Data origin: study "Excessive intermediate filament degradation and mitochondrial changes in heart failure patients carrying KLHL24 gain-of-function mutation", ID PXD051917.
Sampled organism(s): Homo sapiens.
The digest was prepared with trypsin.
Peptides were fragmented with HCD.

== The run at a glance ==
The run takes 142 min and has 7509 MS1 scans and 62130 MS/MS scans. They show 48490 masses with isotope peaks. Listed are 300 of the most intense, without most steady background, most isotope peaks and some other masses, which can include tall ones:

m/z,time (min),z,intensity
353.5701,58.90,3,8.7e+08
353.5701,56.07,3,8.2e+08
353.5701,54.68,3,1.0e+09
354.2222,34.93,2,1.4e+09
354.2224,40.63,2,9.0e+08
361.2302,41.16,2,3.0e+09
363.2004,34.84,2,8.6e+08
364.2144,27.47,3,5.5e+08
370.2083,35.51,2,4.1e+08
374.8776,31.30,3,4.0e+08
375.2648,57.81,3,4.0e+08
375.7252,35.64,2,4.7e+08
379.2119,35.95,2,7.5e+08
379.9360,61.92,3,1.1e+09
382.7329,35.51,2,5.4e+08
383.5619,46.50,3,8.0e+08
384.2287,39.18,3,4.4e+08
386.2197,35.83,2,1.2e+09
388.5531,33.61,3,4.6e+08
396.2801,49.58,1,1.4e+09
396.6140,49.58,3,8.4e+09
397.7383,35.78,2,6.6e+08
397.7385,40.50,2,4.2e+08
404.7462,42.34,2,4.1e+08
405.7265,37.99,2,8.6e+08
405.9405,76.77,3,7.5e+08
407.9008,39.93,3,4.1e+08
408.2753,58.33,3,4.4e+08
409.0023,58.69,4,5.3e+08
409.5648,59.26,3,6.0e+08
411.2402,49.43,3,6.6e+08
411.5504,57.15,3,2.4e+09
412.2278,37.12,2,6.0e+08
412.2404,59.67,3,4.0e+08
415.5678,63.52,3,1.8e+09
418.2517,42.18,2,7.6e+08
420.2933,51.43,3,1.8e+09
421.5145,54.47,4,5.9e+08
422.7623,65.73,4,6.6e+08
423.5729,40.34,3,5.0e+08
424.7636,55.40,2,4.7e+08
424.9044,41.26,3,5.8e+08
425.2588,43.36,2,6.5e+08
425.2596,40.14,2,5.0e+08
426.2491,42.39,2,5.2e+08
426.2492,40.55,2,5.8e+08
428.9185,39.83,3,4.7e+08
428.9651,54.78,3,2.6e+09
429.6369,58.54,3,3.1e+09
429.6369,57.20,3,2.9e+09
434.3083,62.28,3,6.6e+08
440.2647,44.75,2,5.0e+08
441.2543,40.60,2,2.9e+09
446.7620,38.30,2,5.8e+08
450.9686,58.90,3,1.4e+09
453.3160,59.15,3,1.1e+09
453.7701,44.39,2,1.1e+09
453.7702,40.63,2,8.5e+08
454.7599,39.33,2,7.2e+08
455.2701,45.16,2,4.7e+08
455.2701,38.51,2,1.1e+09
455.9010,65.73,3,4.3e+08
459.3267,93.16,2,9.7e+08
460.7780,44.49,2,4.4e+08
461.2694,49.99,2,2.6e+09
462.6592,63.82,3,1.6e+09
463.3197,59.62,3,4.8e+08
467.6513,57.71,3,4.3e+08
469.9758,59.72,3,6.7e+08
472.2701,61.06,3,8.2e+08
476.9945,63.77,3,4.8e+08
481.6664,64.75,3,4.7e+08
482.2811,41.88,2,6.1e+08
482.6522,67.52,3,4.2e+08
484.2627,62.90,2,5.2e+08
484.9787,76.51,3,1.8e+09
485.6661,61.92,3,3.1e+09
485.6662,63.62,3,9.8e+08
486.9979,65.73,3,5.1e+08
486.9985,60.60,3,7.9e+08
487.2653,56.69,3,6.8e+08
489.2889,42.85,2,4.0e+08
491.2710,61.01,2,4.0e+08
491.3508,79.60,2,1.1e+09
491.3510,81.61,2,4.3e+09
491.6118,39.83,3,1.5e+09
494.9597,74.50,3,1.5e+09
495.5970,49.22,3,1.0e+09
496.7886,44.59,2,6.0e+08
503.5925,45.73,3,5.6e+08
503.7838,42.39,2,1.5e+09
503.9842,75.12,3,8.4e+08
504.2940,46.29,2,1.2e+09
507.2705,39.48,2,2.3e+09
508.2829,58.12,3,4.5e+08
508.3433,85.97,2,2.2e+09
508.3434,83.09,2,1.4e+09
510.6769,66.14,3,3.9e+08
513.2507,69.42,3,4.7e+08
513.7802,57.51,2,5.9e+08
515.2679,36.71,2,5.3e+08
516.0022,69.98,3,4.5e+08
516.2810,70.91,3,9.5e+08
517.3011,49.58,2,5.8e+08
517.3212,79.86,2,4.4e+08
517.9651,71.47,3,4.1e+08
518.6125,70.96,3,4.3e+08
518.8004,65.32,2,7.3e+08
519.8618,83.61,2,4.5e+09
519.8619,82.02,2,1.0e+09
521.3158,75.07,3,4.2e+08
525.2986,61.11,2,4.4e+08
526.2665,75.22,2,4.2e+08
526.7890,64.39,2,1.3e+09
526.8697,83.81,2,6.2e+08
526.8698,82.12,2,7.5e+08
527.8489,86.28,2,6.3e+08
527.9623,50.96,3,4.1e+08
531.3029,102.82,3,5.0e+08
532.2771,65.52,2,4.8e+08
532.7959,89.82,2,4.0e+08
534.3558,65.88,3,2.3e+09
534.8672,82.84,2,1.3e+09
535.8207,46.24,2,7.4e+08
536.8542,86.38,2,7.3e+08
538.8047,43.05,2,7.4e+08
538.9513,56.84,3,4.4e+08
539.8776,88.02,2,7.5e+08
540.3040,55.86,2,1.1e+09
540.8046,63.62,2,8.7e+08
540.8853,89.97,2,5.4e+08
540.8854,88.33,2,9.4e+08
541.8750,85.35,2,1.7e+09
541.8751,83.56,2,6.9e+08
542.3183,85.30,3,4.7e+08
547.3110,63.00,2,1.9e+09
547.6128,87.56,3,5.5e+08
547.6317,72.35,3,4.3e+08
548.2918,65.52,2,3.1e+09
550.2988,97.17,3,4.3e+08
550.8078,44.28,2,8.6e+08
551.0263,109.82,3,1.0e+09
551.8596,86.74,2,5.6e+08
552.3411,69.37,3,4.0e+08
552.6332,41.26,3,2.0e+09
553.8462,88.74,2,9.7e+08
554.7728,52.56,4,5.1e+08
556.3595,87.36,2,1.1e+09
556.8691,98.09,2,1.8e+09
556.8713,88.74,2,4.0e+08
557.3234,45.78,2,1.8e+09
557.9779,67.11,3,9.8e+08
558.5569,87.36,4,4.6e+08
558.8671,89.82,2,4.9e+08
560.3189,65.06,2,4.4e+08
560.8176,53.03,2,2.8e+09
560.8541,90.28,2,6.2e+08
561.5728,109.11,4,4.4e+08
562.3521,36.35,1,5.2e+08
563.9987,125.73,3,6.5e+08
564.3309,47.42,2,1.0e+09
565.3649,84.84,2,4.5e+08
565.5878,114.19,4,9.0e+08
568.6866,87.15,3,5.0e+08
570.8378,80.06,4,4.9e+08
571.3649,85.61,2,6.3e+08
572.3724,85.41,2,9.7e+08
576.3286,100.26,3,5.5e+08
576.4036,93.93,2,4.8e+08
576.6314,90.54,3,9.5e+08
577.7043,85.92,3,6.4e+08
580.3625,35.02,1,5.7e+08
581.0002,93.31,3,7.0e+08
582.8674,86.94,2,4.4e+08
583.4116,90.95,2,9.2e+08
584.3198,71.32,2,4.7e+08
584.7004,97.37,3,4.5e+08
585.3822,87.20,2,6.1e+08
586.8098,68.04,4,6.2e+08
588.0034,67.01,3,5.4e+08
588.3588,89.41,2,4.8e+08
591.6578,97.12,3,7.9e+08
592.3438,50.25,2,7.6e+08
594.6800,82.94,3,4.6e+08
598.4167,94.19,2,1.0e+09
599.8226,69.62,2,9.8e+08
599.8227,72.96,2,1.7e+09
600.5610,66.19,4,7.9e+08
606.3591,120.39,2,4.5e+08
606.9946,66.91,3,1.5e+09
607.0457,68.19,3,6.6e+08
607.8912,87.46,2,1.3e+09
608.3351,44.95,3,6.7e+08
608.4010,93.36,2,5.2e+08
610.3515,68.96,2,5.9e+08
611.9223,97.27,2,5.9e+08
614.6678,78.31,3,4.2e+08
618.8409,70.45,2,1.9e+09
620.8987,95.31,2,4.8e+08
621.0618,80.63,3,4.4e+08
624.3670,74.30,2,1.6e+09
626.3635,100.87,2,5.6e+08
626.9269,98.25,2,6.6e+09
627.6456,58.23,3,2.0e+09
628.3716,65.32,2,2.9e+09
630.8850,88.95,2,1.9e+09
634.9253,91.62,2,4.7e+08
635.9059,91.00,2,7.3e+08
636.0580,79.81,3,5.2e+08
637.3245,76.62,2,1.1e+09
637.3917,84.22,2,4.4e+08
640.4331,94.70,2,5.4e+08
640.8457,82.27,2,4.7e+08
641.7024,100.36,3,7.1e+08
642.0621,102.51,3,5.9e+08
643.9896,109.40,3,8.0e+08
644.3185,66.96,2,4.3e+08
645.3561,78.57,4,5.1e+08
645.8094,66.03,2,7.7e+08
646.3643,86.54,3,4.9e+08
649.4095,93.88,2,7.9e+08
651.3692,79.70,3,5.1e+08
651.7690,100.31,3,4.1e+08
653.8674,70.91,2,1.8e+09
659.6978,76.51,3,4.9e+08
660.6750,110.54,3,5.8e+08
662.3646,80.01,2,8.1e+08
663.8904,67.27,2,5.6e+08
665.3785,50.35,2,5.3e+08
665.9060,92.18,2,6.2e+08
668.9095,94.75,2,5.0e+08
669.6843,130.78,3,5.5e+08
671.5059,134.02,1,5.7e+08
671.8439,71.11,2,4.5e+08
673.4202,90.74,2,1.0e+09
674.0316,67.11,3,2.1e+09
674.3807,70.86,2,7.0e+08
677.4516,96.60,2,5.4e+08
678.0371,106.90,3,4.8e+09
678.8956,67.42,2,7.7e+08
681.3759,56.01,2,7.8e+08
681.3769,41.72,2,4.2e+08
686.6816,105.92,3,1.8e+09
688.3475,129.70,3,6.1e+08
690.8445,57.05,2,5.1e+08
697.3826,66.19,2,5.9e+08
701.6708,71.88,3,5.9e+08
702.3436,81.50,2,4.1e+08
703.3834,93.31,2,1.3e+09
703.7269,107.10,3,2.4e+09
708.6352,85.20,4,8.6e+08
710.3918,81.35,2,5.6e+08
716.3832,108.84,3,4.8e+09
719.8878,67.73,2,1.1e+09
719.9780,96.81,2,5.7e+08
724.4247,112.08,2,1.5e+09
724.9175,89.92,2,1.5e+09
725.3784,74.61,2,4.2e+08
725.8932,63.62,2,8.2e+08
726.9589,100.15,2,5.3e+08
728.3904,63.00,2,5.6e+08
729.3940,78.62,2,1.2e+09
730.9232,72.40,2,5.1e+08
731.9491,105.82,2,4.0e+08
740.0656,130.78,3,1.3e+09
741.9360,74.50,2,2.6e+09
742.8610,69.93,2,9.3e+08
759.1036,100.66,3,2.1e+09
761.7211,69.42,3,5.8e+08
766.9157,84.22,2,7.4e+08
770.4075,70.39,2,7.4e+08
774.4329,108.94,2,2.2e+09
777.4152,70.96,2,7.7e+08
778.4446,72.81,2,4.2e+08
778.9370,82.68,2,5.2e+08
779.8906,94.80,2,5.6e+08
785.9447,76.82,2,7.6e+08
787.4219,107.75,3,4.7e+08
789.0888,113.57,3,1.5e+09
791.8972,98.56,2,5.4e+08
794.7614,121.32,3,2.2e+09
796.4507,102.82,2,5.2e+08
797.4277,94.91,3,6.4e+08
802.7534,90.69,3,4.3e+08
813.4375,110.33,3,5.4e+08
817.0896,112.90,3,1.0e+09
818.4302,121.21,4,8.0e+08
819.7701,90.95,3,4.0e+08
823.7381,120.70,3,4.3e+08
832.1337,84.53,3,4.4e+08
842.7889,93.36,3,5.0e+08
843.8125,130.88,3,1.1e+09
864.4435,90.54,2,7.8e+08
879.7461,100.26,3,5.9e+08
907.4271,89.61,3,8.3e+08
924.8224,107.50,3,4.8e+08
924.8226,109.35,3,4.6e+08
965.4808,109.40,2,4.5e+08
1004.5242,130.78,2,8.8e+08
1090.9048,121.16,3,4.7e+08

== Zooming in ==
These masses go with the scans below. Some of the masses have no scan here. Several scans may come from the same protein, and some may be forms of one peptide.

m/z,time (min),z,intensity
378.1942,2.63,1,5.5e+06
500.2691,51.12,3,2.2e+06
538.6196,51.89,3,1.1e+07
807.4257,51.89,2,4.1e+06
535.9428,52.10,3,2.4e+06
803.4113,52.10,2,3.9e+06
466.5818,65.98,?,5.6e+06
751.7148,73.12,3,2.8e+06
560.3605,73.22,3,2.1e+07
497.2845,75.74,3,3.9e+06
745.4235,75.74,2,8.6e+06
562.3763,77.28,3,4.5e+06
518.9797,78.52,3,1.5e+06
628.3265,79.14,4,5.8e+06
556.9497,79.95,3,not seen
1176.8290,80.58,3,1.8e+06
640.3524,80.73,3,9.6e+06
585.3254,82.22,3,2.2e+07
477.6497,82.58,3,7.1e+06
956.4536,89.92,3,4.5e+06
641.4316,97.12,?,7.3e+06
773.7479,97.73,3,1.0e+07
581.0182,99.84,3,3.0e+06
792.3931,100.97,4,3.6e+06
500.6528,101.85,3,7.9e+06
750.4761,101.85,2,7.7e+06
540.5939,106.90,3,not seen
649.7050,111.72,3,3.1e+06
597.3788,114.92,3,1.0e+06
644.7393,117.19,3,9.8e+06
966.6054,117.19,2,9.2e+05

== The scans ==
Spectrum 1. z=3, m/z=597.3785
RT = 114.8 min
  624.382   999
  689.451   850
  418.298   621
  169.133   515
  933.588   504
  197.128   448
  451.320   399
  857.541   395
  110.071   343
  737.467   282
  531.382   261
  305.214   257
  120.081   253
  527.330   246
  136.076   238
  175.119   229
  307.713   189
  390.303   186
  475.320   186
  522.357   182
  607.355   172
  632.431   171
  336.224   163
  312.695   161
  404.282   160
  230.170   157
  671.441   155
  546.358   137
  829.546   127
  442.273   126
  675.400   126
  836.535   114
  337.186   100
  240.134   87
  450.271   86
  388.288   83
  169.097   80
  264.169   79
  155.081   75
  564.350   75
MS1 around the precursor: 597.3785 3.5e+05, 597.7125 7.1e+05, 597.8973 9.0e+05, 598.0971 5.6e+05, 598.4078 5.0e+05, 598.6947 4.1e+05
Assignments: 624.382: y(6), 689.451: b(4), 418.298: b(1), 169.133: PV-CO internal, 933.588: y(9), 197.128: PV internal, 857.541: b(6), 737.467: y(7), 531.382: b(2), 305.214: whole tag, 527.330: y(5), 175.119: y(1), 390.303: a(1), 607.355: y(6)-NH3, 632.431: b(3), 312.695: y(6)^2, 671.441: b(4)-H2O, 829.546: a(6), 836.535: y(8), 337.186: PPAA internal, 240.134: PAA internal, 450.271: PPAAL internal, 169.097: PA internal, 264.169: y(5)^2, 155.081: GP internal
Putative IDs:
1. [TMTpro]-IITGPAPVLPPAALR 99%
Source protein: KH domain-containing RNA-binding protein QKI (QKI, Q96PU8)

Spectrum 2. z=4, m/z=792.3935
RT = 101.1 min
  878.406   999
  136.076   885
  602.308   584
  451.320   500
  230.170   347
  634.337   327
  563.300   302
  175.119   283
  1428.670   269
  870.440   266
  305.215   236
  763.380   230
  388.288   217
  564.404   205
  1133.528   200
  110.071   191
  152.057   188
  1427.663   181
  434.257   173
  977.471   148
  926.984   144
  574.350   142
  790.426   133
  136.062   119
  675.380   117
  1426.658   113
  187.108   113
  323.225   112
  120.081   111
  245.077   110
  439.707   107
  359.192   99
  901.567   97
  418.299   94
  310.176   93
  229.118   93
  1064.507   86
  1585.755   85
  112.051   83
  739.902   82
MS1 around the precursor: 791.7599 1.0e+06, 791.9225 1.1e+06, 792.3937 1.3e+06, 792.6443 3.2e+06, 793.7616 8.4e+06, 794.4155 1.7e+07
Assignments: 878.406: b(5), 136.076: imm. Y, 602.308: y(5), 634.337: b(3), 563.300: b(2), 175.119: y(1), 870.440: y(12)^2, 305.215: whole tag, 763.380: b(4), 1133.528: b(8)-H2O, 434.257: b(1), 977.471: b(6), 926.984: y(13)^2, 574.350: y(7)^2, 790.426: y(11)^2, 675.380: y(9)^2, 187.108: VS internal, 245.077: ED internal, 1064.507: b(7), 739.902: y(10)^2
Putative IDs:
1. [TMTpro]-EEAEDVSSYLC[Carbamidomethyl]TESDK[TMTpro]IPMAQR 99%
Source protein: C-Jun-amino-terminal kinase-interacting protein 3 (MAPK8IP3, Q9UPT6)

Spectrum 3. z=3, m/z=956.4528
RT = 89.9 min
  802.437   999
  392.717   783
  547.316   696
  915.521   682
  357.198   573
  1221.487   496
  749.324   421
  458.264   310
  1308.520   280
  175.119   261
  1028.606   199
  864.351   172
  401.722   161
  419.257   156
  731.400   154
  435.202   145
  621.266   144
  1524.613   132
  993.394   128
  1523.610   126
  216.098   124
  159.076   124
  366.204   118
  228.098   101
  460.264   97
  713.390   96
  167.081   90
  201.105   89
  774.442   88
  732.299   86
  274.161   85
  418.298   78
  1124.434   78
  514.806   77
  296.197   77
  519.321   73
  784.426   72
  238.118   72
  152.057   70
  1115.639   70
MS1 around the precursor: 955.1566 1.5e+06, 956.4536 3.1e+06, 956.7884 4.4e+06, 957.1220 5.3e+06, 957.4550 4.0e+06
Assignments: 802.437: b(5), 547.316: b(2), 915.521: b(6), 1221.487: y(10), 749.324: y(6), 1308.520: y(11), 175.119: y(1), 1028.606: b(7), 864.351: y(7), 419.257: b(1), 731.400: b(4), 435.202: y(3), 621.266: y(5), 1524.613: y(13) 13C, 993.394: y(8), 1523.610: y(13), 216.098: SQ internal, 159.076: SA internal, 713.390: b(4)-H2O, 774.442: a(5), 732.299: y(6)-NH3, 1124.434: y(9), 519.321: a(2), 784.426: b(5)-H2O, 1115.639: b(8)
Putative IDs:
1. [TMTpro]-NQPSALLSASASQSPMEDQGEMER 99%
Source protein: Palladin (PALLD, Q8WX93)

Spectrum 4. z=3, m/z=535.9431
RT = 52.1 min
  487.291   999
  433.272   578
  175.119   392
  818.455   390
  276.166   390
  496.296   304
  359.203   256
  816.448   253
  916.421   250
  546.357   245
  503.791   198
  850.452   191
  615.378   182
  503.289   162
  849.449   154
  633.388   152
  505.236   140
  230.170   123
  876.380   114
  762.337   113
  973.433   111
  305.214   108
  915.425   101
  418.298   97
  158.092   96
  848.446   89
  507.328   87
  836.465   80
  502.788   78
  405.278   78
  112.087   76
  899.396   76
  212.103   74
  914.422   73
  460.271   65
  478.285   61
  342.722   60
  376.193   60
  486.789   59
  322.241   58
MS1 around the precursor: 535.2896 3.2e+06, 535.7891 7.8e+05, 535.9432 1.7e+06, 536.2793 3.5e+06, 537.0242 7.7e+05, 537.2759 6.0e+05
Assignments: 433.272: b(1), 175.119: y(1), 276.166: y(2), 546.357: b(2), 615.378: b(3)-H2O, 633.388: b(3), 876.380: y(8), 762.337: y(7), 973.433: y(9), 305.214: whole tag, 158.092: y(1)-NH3, 405.278: a(1), 112.087: imm. R-NH3
Putative IDs:
1. [TMTpro]-QLSPNGGQEDTR 99%
Source protein: C-Jun-amino-terminal kinase-interacting protein 3 (MAPK8IP3, Q9UPT6)

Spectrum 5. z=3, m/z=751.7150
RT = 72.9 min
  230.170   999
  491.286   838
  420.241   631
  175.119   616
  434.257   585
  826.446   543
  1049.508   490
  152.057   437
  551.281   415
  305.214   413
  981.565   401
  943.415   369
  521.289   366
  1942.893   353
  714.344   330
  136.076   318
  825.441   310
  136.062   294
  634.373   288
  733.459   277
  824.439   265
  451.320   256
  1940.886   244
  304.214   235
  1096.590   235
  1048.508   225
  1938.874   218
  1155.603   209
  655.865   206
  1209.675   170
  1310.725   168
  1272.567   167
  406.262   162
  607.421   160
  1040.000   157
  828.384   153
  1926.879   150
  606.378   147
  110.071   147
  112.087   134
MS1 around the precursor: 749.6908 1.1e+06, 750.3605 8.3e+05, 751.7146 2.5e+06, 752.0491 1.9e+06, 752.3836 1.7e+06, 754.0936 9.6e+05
Assignments: 491.286: y(6)^2, 420.241: b(1), 175.119: y(1), 551.281: b(2), 305.214: whole tag, 981.565: y(6), 943.415: b(5), 714.344: b(3), 136.076: imm. Y, 304.214: y(2)^2, 1096.590: y(7), 655.865: y(9)^2, 1209.675: y(8), 1310.725: y(9), 1272.567: b(8), 607.421: y(2), 828.384: b(4), 112.087: imm. R-NH3
Putative IDs:
1. [TMTpro]-DMYNDTLN[Deamidated]GSTEK[TMTpro]R 99%
Source protein: KH domain-containing RNA-binding protein QKI (QKI, Q96PU8)

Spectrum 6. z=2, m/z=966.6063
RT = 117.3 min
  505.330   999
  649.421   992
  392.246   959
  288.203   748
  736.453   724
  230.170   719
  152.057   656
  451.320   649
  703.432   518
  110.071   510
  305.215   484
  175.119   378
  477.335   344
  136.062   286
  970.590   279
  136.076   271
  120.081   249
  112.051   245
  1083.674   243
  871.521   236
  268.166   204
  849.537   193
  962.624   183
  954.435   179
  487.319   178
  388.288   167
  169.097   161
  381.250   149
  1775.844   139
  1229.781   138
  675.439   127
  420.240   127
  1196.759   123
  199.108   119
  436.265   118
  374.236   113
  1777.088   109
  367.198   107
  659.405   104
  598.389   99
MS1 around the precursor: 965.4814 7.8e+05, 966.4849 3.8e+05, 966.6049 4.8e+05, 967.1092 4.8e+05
Assignments: 505.330: b(2), 649.421: y(3), 392.246: b(1), 736.453: y(4), 451.320: y(1), 703.432: b(4), 305.215: whole tag, 477.335: a(2), 970.590: b(7), 1083.674: b(8), 871.521: b(6), 268.166: PAV internal, 849.537: y(5), 962.624: y(6), 487.319: b(2)-H2O, 169.097: PA internal, 381.250: PAVL internal, 1229.781: y(9), 675.439: a(4), 1196.759: b(9), 199.108: PT internal, 367.198: PTPA internal
Putative IDs:
1. [TMTpro]-SLPTPAVLLSPTK[TMTpro] 99%
Source protein: Palladin (PALLD, Q8WX93)

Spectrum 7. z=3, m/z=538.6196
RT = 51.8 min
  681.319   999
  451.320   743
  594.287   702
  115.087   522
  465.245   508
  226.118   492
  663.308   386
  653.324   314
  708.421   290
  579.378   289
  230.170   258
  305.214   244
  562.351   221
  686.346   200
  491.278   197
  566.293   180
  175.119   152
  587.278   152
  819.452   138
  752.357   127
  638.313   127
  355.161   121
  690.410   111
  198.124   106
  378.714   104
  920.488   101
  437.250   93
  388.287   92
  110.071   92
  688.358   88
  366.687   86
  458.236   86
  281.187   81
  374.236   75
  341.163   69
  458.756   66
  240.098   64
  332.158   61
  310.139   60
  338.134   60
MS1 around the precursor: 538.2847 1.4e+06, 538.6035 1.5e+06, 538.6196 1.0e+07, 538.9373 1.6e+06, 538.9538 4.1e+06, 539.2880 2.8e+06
Assignments: 681.319: b(3), 451.320: y(1), 594.287: b(2), 465.245: b(1), 226.118: PQ internal, 663.308: b(3)-H2O, 653.324: a(3), 708.421: y(3), 579.378: y(2), 305.214: whole tag, 562.351: y(2)-NH3, 566.293: a(2), 819.452: y(4)-NH3, 355.161: PQE internal, 690.410: y(3)-H2O, 198.124: PQ-CO internal, 437.250: a(1), 458.756: y(5)-NH3^2
Putative IDs:
1. [TMTpro]-C[Carbamidomethyl]ESPQEQK[TMTpro] 99%
Source protein: Leucine-rich repeat-containing protein 17 (LRRC17, Q8N6Y2)

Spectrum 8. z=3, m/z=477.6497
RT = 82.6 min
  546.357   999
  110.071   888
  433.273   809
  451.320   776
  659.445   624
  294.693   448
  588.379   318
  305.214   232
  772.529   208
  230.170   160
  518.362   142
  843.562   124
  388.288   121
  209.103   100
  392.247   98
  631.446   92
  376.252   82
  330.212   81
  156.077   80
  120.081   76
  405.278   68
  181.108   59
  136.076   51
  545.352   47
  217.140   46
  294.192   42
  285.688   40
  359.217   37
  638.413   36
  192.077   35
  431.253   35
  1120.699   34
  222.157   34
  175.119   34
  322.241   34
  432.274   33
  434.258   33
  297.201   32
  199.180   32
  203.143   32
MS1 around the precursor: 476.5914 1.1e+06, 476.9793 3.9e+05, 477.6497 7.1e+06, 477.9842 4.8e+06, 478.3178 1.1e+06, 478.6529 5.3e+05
Assignments: 546.357: b(2), 110.071: imm. H, 433.273: b(1), 451.320: y(1), 659.445: b(3), 294.693: y(2)^2, 588.379: y(2), 305.214: whole tag, 772.529: b(4), 518.362: a(2), 843.562: b(5), 209.103: AH internal, 631.446: a(3), 330.212: y(3)^2, 405.278: a(1), 181.108: AH-CO internal
Putative IDs:
1. [TMTpro]-QLLLAHK[TMTpro] 99%
Source protein: Cyclic AMP-dependent transcription factor ATF-7 (ATF7, P17544) (or a close relative)

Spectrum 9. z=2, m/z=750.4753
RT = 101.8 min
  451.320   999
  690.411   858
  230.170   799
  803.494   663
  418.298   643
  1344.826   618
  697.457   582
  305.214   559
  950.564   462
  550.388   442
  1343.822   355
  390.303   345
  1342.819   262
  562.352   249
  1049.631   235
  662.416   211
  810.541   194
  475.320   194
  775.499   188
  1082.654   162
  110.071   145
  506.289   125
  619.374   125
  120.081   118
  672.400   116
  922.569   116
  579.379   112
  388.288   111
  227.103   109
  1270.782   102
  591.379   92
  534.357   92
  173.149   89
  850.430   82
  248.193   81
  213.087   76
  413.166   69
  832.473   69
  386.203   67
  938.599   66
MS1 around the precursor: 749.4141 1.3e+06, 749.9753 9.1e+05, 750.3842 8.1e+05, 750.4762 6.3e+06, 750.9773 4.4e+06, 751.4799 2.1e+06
Assignments: 451.320: y(1), 690.411: b(4), 803.494: b(5), 418.298: b(1), 697.457: y(3), 305.214: whole tag, 950.564: b(6), 550.388: y(2), 390.303: a(1), 562.352: b(3), 1049.631: b(7), 662.416: a(4), 810.541: y(4), 475.320: b(2), 775.499: a(5), 1082.654: y(7), 120.081: imm. F, 672.400: b(4)-H2O, 922.569: a(6), 534.357: a(3), 386.203: GSQI internal, 938.599: y(5)
Putative IDs:
1. [TMTpro]-LGSQIFVK[TMTpro] 99%
Source protein: Tight junction protein 2 (TJP2, Q9UDY2)

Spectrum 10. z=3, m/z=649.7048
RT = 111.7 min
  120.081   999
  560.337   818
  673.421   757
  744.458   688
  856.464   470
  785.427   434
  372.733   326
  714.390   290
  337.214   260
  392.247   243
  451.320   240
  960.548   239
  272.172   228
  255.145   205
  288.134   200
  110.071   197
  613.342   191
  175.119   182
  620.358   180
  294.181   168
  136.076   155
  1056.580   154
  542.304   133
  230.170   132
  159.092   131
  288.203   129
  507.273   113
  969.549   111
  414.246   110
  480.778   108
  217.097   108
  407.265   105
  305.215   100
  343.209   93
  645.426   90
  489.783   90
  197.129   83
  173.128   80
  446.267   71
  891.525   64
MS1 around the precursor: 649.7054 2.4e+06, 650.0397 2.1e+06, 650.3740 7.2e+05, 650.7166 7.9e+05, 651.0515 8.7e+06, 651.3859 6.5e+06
Assignments: 120.081: imm. F, 560.337: b(3), 673.421: b(4), 744.458: b(5), 856.464: y(9), 785.427: y(8), 714.390: y(7), 392.247: b(1), 960.548: b(7)-H2O, 272.172: y(2), 255.145: y(2)-NH3, 613.342: y(6), 175.119: y(1), 1056.580: y(11), 542.304: y(5), 969.549: y(10), 414.246: y(4), 305.215: whole tag, 343.209: y(3), 645.426: a(4), 891.525: b(6)
Putative IDs:
1. [TMTpro]-SPALAFSLAATAQAAPR 99%
Source protein: KH domain-containing RNA-binding protein QKI (QKI, Q96PU8)

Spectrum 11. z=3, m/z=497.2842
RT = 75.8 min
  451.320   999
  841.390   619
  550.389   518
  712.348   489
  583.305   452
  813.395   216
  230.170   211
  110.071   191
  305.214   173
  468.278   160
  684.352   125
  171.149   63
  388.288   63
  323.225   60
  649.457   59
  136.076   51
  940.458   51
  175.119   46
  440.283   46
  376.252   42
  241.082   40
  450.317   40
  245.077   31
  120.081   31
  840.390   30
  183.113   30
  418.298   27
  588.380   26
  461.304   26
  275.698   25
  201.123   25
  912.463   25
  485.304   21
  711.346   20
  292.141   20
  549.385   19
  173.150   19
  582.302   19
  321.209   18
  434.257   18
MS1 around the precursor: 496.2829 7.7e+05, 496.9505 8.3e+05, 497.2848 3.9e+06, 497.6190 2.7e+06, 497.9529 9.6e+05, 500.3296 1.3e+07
Assignments: 451.320: y(1), 841.390: b(4), 550.389: y(2), 712.348: b(3), 583.305: b(2), 813.395: a(4), 305.214: whole tag, 468.278: b(1), 684.352: a(3), 649.457: y(3), 136.076: imm. Y, 940.458: b(5), 440.283: a(1), 245.077: DE internal, 275.698: y(2)^2, 912.463: a(5)
Putative IDs:
1. [TMTpro]-YDEEVVK[TMTpro] 99%
Source protein: C-Jun-amino-terminal kinase-interacting protein 3 (MAPK8IP3, Q9UPT6) (or a close relative)

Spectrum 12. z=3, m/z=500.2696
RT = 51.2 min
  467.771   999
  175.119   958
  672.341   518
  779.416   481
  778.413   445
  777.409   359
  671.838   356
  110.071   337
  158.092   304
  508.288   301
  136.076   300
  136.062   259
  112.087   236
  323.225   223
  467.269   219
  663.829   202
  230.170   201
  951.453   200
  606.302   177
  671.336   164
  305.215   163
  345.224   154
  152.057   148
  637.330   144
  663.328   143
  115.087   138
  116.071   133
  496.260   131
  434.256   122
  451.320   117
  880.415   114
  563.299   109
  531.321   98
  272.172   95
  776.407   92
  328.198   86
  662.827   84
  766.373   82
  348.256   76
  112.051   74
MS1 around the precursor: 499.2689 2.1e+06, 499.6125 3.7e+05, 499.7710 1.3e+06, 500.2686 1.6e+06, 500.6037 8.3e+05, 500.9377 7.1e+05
Assignments: 175.119: y(1), 158.092: y(1)-NH3, 508.288: y(4), 136.076: imm. Y, 112.087: imm. R-NH3, 951.453: y(8), 606.302: b(8)^2, 305.215: whole tag, 345.224: y(3), 637.330: y(5), 496.260: b(6)^2, 880.415: y(7), 531.321: b(2)-NH3, 328.198: y(3)-NH3, 766.373: y(6)
Putative IDs:
1. [TMTpro]-SRANEEYGLR 99%
Source protein: Tight junction protein 2 (TJP2, Q9UDY2)

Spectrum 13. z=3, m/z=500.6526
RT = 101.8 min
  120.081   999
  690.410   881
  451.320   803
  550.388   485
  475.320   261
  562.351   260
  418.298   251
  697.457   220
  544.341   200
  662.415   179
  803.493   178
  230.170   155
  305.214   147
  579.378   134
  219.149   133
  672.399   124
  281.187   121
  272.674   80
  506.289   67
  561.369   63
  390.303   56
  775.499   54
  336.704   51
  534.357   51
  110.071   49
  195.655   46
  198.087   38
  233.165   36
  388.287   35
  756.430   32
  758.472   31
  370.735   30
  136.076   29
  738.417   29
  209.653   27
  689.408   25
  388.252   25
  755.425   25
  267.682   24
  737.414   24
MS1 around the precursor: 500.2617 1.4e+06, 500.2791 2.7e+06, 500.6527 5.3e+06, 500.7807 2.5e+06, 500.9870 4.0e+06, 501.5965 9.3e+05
The same neutral mass as scan 9, in a different charge state and at about the same time. The peaks in common include that scan's b(1), b(2), b(3), b(4), b(5), y(1), y(2) and y(3).
Assignments: 120.081: imm. F, 690.410: b(4), 451.320: y(1), 550.388: y(2), 475.320: b(2), 562.351: b(3), 418.298: b(1), 697.457: y(3), 544.341: b(3)-H2O, 662.415: a(4), 803.493: b(5), 305.214: whole tag, 672.399: b(4)-H2O, 390.303: a(1), 775.499: a(5), 534.357: a(3)
Putative IDs:
1. [TMTpro]-LGSQIFVK[TMTpro] 99%
Source protein: Tight junction protein 2 (TJP2, Q9UDY2)

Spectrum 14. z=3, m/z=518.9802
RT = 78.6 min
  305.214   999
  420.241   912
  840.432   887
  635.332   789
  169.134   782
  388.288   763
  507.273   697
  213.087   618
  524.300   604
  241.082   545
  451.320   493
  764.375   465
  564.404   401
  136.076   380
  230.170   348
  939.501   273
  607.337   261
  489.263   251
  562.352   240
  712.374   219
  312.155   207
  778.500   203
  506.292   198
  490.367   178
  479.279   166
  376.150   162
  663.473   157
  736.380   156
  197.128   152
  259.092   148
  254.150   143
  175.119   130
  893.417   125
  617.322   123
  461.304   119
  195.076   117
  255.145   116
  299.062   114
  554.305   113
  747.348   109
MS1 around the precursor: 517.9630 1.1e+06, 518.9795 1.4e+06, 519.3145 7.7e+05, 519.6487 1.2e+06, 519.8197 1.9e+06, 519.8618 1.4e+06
Assignments: none
Putative IDs: no peptide assigned

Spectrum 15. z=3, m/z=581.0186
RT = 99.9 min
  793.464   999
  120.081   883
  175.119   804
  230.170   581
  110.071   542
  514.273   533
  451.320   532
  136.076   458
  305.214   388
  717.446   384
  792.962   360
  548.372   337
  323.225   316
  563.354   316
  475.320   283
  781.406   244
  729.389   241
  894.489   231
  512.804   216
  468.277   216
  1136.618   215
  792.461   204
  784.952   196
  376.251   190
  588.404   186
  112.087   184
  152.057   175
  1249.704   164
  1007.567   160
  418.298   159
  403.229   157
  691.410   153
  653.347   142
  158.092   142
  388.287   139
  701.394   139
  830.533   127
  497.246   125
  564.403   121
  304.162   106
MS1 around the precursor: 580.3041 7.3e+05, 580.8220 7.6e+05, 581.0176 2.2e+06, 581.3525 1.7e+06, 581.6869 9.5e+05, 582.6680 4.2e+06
Assignments: 175.119: y(1), 514.273: y(5), 305.214: whole tag, 717.446: b(4), 475.320: b(2), 781.406: y(7)-NH3, 894.489: y(8)-NH3, 512.804: y(9)^2, 1136.618: y(10)-NH3, 376.251: b(1), 588.404: b(3), 112.087: imm. R-NH3, 1249.704: y(11)-NH3, 1007.567: y(9)-NH3, 653.347: y(6)-NH3, 158.092: y(1)-NH3, 830.533: b(5), 497.246: y(5)-NH3
Putative IDs:
1. [TMTpro]-AVLELLQRPGNAR 99%
Source protein: Arf-GAP with dual PH domain-containing protein 1 (ADAP1, O75689)

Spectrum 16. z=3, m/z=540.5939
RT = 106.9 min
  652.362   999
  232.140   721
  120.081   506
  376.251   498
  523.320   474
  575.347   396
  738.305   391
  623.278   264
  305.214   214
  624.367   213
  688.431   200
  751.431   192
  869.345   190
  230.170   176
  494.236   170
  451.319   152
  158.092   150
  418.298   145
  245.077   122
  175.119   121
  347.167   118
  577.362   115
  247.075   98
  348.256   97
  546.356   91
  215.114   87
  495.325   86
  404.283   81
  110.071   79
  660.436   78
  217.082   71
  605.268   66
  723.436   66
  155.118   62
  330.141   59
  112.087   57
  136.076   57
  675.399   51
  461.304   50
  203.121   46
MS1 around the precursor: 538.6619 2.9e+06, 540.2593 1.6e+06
Assignments: 652.362: b(3), 232.140: y(2), 120.081: imm. F, 376.251: b(1), 523.320: b(2), 738.305: y(6), 623.278: y(5), 305.214: whole tag, 624.367: a(3), 751.431: b(4), 869.345: y(7), 494.236: y(4), 158.092: y(1)-NH3, 245.077: DE internal, 175.119: y(1), 347.167: y(3), 247.075: MD internal, 348.256: a(1), 215.114: y(2)-NH3, 495.325: a(2), 217.082: DE-CO internal, 605.268: y(5)-H2O, 723.436: a(4), 330.141: y(3)-NH3, 112.087: imm. R-NH3
Putative IDs:
1. [TMTpro]-AFEVMDEFDGR 99%
Source protein: Tight junction protein 2 (TJP2, Q9UDY2)

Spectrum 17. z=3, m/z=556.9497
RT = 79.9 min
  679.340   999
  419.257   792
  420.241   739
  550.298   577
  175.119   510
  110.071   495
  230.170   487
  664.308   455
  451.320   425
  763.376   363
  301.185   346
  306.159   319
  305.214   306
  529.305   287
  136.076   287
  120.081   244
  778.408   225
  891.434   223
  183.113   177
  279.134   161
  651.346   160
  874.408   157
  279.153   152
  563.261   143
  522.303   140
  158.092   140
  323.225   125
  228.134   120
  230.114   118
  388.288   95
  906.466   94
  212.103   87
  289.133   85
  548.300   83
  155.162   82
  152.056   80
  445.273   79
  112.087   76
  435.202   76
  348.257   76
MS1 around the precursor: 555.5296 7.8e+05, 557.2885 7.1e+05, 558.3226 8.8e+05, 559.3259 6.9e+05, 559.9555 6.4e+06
Assignments: 679.340: b(3), 419.257: b(1), 550.298: b(2), 175.119: y(1), 664.308: y(5), 763.376: y(6), 306.159: y(2), 305.214: whole tag, 778.408: b(4), 891.434: y(7), 651.346: a(3), 874.408: y(7)-NH3, 563.261: y(4), 522.303: a(2), 158.092: y(1)-NH3, 228.134: VQ internal, 230.114: TQ internal, 906.466: b(5), 212.103: TQ-H2O internal, 289.133: y(2)-NH3, 112.087: imm. R-NH3, 435.202: y(3)
Putative IDs:
1. [TMTpro]-NMEVQVTQEMR 99%
Source protein: C-Jun-amino-terminal kinase-interacting protein 3 (MAPK8IP3, Q9UPT6)

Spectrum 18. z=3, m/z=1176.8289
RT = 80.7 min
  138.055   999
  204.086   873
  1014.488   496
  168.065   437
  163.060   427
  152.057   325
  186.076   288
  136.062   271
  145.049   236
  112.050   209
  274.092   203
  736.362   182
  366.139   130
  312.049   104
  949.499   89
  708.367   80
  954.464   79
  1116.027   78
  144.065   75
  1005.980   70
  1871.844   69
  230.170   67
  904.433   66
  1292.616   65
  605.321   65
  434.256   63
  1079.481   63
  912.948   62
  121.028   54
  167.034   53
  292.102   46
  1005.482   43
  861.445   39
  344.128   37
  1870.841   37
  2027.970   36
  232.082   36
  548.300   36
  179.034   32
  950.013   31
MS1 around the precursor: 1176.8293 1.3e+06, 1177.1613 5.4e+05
Assignments: 138.055: HexNAc fragment, 204.086: HexNAc, 1014.488: Y1^2, 168.065: HexNAc-2H2O, 186.076: HexNAc-H2O, 736.362: b(4), 366.139: HexHexNAc, 708.367: a(4), 1116.027: Y2^2, 144.065: HexNAc fragment, 605.321: b(3), 434.256: b(1), 1079.481: b(7), 912.948: Y0^2, 861.445: y(8), 344.128: PMD internal, 2027.970: Y1, 548.300: b(2)
Putative IDs:
1. [TMTpro]-ENGMPMDIVNTSGR with an N-glycan of about 1703 Da, composition not settled, taking the precursor as the M+1 isotope peak 90%
Source protein: Neuroplastin (NPTN, Q9Y639)

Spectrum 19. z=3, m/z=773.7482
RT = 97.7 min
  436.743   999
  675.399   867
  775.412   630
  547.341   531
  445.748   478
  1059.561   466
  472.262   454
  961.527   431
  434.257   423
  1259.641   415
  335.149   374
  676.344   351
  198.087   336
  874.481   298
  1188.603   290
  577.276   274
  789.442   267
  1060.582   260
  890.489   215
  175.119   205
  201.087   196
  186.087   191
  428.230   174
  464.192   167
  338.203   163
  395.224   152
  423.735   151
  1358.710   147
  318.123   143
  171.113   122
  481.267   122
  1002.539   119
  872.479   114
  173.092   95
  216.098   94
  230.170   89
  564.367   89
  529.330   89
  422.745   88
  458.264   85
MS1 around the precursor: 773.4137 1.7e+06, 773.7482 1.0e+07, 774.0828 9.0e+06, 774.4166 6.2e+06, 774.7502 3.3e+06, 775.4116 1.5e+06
Assignments: 675.399: b(3), 775.412: y(6), 547.341: b(2), 1059.561: y(9), 961.527: b(6), 434.257: b(1), 1259.641: y(11), 335.149: y(2), 676.344: y(5), 198.087: NT-H2O internal, 874.481: y(7), 1188.603: y(10), 577.276: y(4), 789.442: b(4), 890.489: b(5), 175.119: y(1), 201.087: AE internal, 186.087: GQ internal, 464.192: y(3), 1358.710: y(12), 318.123: y(2)-NH3, 171.113: AV internal, 1002.539: y(8), 872.479: b(5)-H2O, 173.092: TA internal, 216.098: NT internal, 529.330: b(2)-H2O
Putative IDs:
1. [TMTpro]-ELQNTAVAEGQVVVLEC[Carbamidomethyl]R 99%
Source protein: Palladin (PALLD, Q8WX93)

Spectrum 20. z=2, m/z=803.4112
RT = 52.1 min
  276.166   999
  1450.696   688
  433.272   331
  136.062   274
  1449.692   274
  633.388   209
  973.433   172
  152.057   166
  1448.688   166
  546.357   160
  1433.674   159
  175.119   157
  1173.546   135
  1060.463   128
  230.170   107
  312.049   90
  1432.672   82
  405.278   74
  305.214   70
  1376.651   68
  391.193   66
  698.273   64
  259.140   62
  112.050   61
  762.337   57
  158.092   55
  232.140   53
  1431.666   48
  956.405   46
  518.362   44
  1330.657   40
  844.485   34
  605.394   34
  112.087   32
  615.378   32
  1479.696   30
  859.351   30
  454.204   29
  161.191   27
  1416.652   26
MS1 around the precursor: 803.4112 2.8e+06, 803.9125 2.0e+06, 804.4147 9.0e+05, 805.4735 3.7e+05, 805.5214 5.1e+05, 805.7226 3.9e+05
Same neutral mass as scan 4, at another charge and at about the same time. Shared peaks include that scan's b(1), b(2), b(3), y(1), y(2), y(7) and y(9).
Assignments: 276.166: y(2), 433.272: b(1), 633.388: b(3), 973.433: y(9), 546.357: b(2), 175.119: y(1), 1173.546: y(11), 1060.463: y(10), 405.278: a(1), 305.214: whole tag, 391.193: y(3), 259.140: y(2)-NH3, 762.337: y(7), 158.092: y(1)-NH3, 956.405: y(9)-NH3, 518.362: a(2), 1330.657: b(10), 844.485: b(5), 605.394: a(3), 112.087: imm. R-NH3, 615.378: b(3)-H2O, 859.351: y(8)-NH3, 454.204: PNGGQ internal
Putative IDs:
1. [TMTpro]-QLSPNGGQEDTR 99%
Source protein: C-Jun-amino-terminal kinase-interacting protein 3 (MAPK8IP3, Q9UPT6)

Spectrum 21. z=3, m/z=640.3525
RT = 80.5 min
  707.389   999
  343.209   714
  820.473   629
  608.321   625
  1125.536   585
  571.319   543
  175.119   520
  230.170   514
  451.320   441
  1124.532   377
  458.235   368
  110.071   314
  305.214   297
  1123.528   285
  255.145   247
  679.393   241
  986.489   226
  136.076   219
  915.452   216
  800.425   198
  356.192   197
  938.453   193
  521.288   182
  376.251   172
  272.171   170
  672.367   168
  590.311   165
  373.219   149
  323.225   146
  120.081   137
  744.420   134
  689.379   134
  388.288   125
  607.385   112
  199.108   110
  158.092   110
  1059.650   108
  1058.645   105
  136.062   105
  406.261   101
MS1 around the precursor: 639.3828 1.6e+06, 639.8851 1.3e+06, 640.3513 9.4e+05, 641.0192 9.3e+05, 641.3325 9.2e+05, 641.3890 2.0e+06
Assignments: 707.389: b(4), 820.473: b(5), 608.321: b(3), 571.319: y(5), 175.119: y(1), 305.214: whole tag, 679.393: a(4), 986.489: y(9), 915.452: y(8), 800.425: y(7), 356.192: y(3)-NH3, 521.288: b(2), 672.367: y(6), 590.311: b(3)-H2O, 373.219: y(3), 689.379: b(4)-H2O, 199.108: TP internal, 158.092: y(1)-NH3, 406.261: b(1)
Putative IDs:
1. [TMTpro]-TDSVIIADQTPTPTR 99%
Source protein: Cyclic AMP-dependent transcription factor ATF-7 (ATF7, P17544)

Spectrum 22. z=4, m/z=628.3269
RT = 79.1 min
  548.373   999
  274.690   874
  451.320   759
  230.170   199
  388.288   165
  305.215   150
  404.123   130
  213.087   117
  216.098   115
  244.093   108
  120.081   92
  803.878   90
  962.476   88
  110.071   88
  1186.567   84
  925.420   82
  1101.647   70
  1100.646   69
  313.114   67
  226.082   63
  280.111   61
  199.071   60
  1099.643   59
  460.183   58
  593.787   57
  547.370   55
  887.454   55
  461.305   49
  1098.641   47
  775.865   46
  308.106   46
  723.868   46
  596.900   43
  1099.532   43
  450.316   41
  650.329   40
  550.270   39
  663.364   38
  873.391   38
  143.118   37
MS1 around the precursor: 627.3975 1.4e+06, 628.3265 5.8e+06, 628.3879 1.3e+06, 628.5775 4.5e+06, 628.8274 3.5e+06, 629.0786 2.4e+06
Assignments: 548.373: y(2), 274.690: y(2)^2, 451.320: y(1), 305.215: whole tag, 404.123: b(3), 213.087: PD internal, 216.098: a(2), 244.093: b(2), 120.081: imm. F, 110.071: imm. H, 925.420: b(13)^2, 226.082: b(2)-H2O, 280.111: C[Carbamidomethyl]F-CO internal, 775.865: b(10)^2, 308.106: C[Carbamidomethyl]F internal, 663.364: K[TMTpro]DD internal
Putative IDs:
1. NEC[Carbamidomethyl]FLSHK[TMTpro]DDSPDLPK[TMTpro] 85%
Source protein: Albumin (ALB, P02769, Bos taurus), a common contaminant

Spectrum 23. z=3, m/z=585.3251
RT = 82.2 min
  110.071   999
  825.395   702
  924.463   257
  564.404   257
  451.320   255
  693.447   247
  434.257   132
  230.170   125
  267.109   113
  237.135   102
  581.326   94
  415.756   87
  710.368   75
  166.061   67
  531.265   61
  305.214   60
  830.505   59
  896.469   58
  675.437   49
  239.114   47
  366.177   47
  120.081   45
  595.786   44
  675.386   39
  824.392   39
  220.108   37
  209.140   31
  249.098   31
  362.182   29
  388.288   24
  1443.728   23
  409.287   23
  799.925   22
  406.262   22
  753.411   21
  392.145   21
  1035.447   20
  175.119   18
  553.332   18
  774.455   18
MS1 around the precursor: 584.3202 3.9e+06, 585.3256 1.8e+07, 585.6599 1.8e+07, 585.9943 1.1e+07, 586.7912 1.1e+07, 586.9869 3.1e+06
Assignments: 110.071: imm. H, 825.395: b(4), 924.463: b(5), 564.404: y(2), 451.320: y(1), 693.447: y(3), 434.257: b(1), 267.109: HE internal, 237.135: VH internal, 581.326: b(2), 415.756: y(4)^2, 710.368: b(3), 531.265: b(6)^2, 305.214: whole tag, 830.505: y(4), 896.469: a(5), 675.437: y(3)-H2O, 239.114: HE-CO internal, 366.177: VHE internal, 120.081: imm. F, 595.786: b(7)^2, 209.140: VH-CO internal, 249.098: HE-H2O internal, 406.262: a(1), 392.145: FED internal, 553.332: a(2)
Putative IDs:
1. [TMTpro]-EFEDVHELK[TMTpro] 99%
Source protein: Leucine-rich repeat-containing protein 17 (LRRC17, Q8N6Y2)

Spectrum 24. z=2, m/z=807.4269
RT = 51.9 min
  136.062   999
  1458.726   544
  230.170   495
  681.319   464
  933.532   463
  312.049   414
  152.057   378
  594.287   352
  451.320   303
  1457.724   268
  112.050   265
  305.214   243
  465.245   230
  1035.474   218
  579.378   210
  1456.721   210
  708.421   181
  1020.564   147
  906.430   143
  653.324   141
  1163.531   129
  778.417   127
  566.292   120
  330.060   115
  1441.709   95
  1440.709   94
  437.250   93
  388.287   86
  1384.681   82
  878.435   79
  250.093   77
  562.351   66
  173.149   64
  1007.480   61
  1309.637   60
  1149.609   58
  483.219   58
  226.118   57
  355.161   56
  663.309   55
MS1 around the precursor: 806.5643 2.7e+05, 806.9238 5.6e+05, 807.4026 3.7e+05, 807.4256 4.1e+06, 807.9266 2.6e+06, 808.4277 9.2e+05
Same neutral mass as scan 7, in a different charge state and at about the same time. Shared peaks include that scan's b(1), b(2), b(3), y(1), y(2) and y(3).
Assignments: 681.319: b(3), 933.532: y(5), 594.287: b(2), 451.320: y(1), 305.214: whole tag, 465.245: b(1), 1035.474: b(6), 579.378: y(2), 708.421: y(3), 1020.564: y(6), 906.430: b(5), 653.324: a(3), 1163.531: b(7), 566.292: a(2), 437.250: a(1), 878.435: a(5), 562.351: y(2)-NH3, 1007.480: a(6), 1149.609: y(7), 483.219: PQEQ internal, 226.118: PQ internal, 355.161: PQE internal, 663.309: b(3)-H2O
Putative IDs:
1. [TMTpro]-C[Carbamidomethyl]ESPQEQK[TMTpro] 99%
Source protein: Leucine-rich repeat-containing protein 17 (LRRC17, Q8N6Y2)

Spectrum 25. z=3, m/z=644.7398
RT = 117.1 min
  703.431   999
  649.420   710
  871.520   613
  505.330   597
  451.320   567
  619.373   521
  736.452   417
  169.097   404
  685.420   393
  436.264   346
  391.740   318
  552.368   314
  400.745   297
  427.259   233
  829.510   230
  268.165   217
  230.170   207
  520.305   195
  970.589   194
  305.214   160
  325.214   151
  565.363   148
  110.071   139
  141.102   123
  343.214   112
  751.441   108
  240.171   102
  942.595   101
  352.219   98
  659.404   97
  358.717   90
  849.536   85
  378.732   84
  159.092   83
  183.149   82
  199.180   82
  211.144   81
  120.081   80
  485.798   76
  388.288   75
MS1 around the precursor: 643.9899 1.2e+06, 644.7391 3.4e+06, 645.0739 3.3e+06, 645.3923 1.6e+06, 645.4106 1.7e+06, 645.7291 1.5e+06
The same neutral mass as scan 6, in a different charge state and at about the same time. Recurring here: that scan's b(2), b(4), b(6), b(7), y(1), y(3), y(4) and y(5).
Assignments: 703.431: b(4), 649.420: y(3), 871.520: b(6), 505.330: b(2), 451.320: y(1), 736.452: y(4), 169.097: PA internal, 685.420: b(4)-H2O, 552.368: y(2), 268.165: PAV internal, 970.589: b(7), 305.214: whole tag, 325.214: y(3)^2, 141.102: PA-CO internal, 849.536: y(5), 183.149: LP-CO internal, 211.144: LP internal
Putative IDs:
1. [TMTpro]-SLPTPAVLLSPTK[TMTpro] 99%
Source protein: Palladin (PALLD, Q8WX93)
Likely interfering peptide: [TMTpro]-SQVPIILQWNK[TMTpro], charge 3, m/z 645.39; its peaks: 520.305: b(2), 565.363: y(2), 619.373: b(3), 751.441: y(3), 829.510: b(5), 942.595: b(6)

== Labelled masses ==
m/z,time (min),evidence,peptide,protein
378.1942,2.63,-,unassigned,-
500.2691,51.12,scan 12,[TMTpro]-SRANEEYGLR,TJP2
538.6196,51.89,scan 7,[TMTpro]-C[Carbamidomethyl]ESPQEQK[TMTpro],LRRC17
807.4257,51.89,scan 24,[TMTpro]-C[Carbamidomethyl]ESPQEQK[TMTpro],LRRC17
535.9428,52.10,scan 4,[TMTpro]-QLSPNGGQEDTR,MAPK8IP3
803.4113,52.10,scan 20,[TMTpro]-QLSPNGGQEDTR,MAPK8IP3
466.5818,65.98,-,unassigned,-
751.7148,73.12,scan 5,[TMTpro]-DMYNDTLN[Deamidated]GSTEK[TMTpro]R,QKI
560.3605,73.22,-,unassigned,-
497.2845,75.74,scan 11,[TMTpro]-YDEEVVK[TMTpro],MAPK8IP3 (or a close relative)
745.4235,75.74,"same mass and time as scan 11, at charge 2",[TMTpro]-YDEEVVK[TMTpro],MAPK8IP3 (or a close relative)
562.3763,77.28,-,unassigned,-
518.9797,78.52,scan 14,unassigned,-
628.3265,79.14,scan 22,NEC[Carbamidomethyl]FLSHK[TMTpro]DDSPDLPK[TMTpro],"ALB of Bos taurus, a contaminant"
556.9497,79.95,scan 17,[TMTpro]-NMEVQVTQEMR,MAPK8IP3
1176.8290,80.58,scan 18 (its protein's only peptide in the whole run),"[TMTpro]-ENGMPMDIVNTSGR carrying about 1703 Da of N-glycan of unsettled composition, taking the precursor as the M+1 isotope peak",NPTN (rests on one peptide)
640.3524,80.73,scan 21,[TMTpro]-TDSVIIADQTPTPTR,ATF7
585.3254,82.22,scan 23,[TMTpro]-EFEDVHELK[TMTpro],LRRC17
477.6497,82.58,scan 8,[TMTpro]-QLLLAHK[TMTpro],ATF7 (or a close relative)
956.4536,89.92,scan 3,[TMTpro]-NQPSALLSASASQSPMEDQGEMER,PALLD
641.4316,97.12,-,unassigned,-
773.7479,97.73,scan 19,[TMTpro]-ELQNTAVAEGQVVVLEC[Carbamidomethyl]R,PALLD
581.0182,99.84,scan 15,[TMTpro]-AVLELLQRPGNAR,ADAP1
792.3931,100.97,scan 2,[TMTpro]-EEAEDVSSYLC[Carbamidomethyl]TESDK[TMTpro]IPMAQR,MAPK8IP3
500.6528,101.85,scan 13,[TMTpro]-LGSQIFVK[TMTpro],TJP2
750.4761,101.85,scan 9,[TMTpro]-LGSQIFVK[TMTpro],TJP2
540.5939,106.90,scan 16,[TMTpro]-AFEVMDEFDGR,TJP2
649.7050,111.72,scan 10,[TMTpro]-SPALAFSLAATAQAAPR,QKI
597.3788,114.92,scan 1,[TMTpro]-IITGPAPVLPPAALR,QKI
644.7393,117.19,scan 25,[TMTpro]-SLPTPAVLLSPTK[TMTpro],PALLD
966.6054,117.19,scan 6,[TMTpro]-SLPTPAVLLSPTK[TMTpro],PALLD

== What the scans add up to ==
- Scans 1, 5 and 10: 3 peptides of KH domain-containing RNA-binding protein QKI (QKI, Q96PU8). These scans cover residues 55-68 and 211-242 of its 341 residues.
- Scans 2, 4, 11, 17 and 20: 4 peptides of C-Jun-amino-terminal kinase-interacting protein 3 (MAPK8IP3, Q9UPT6). These scans cover residues 47-53, 316-326, 499-520 and 674-685 of its 1336 residues. 1 of the peptides could also come from a close relative.
- Scans 3, 6, 19 and 25: 3 peptides of Palladin (PALLD, Q8WX93). These scans cover residues 209-232, 446-463 and 632-644 of its 1383 residues.
- Scans 7, 23 and 24: 2 peptides of Leucine-rich repeat-containing protein 17 (LRRC17, Q8N6Y2). These scans cover residues 192-199 and 287-295 of its 441 residues.
- Scans 8 and 21: 2 peptides of Cyclic AMP-dependent transcription factor ATF-7 (ATF7, P17544). These scans cover residues 42-56 and 390-396 of its 483 residues. 1 of the peptides could also come from a close relative.
- Scans 9, 12, 13 and 16: 3 peptides of Tight junction protein 2 (TJP2, Q9UDY2). These scans cover residues 139-149 and 313-330 of its 1190 residues.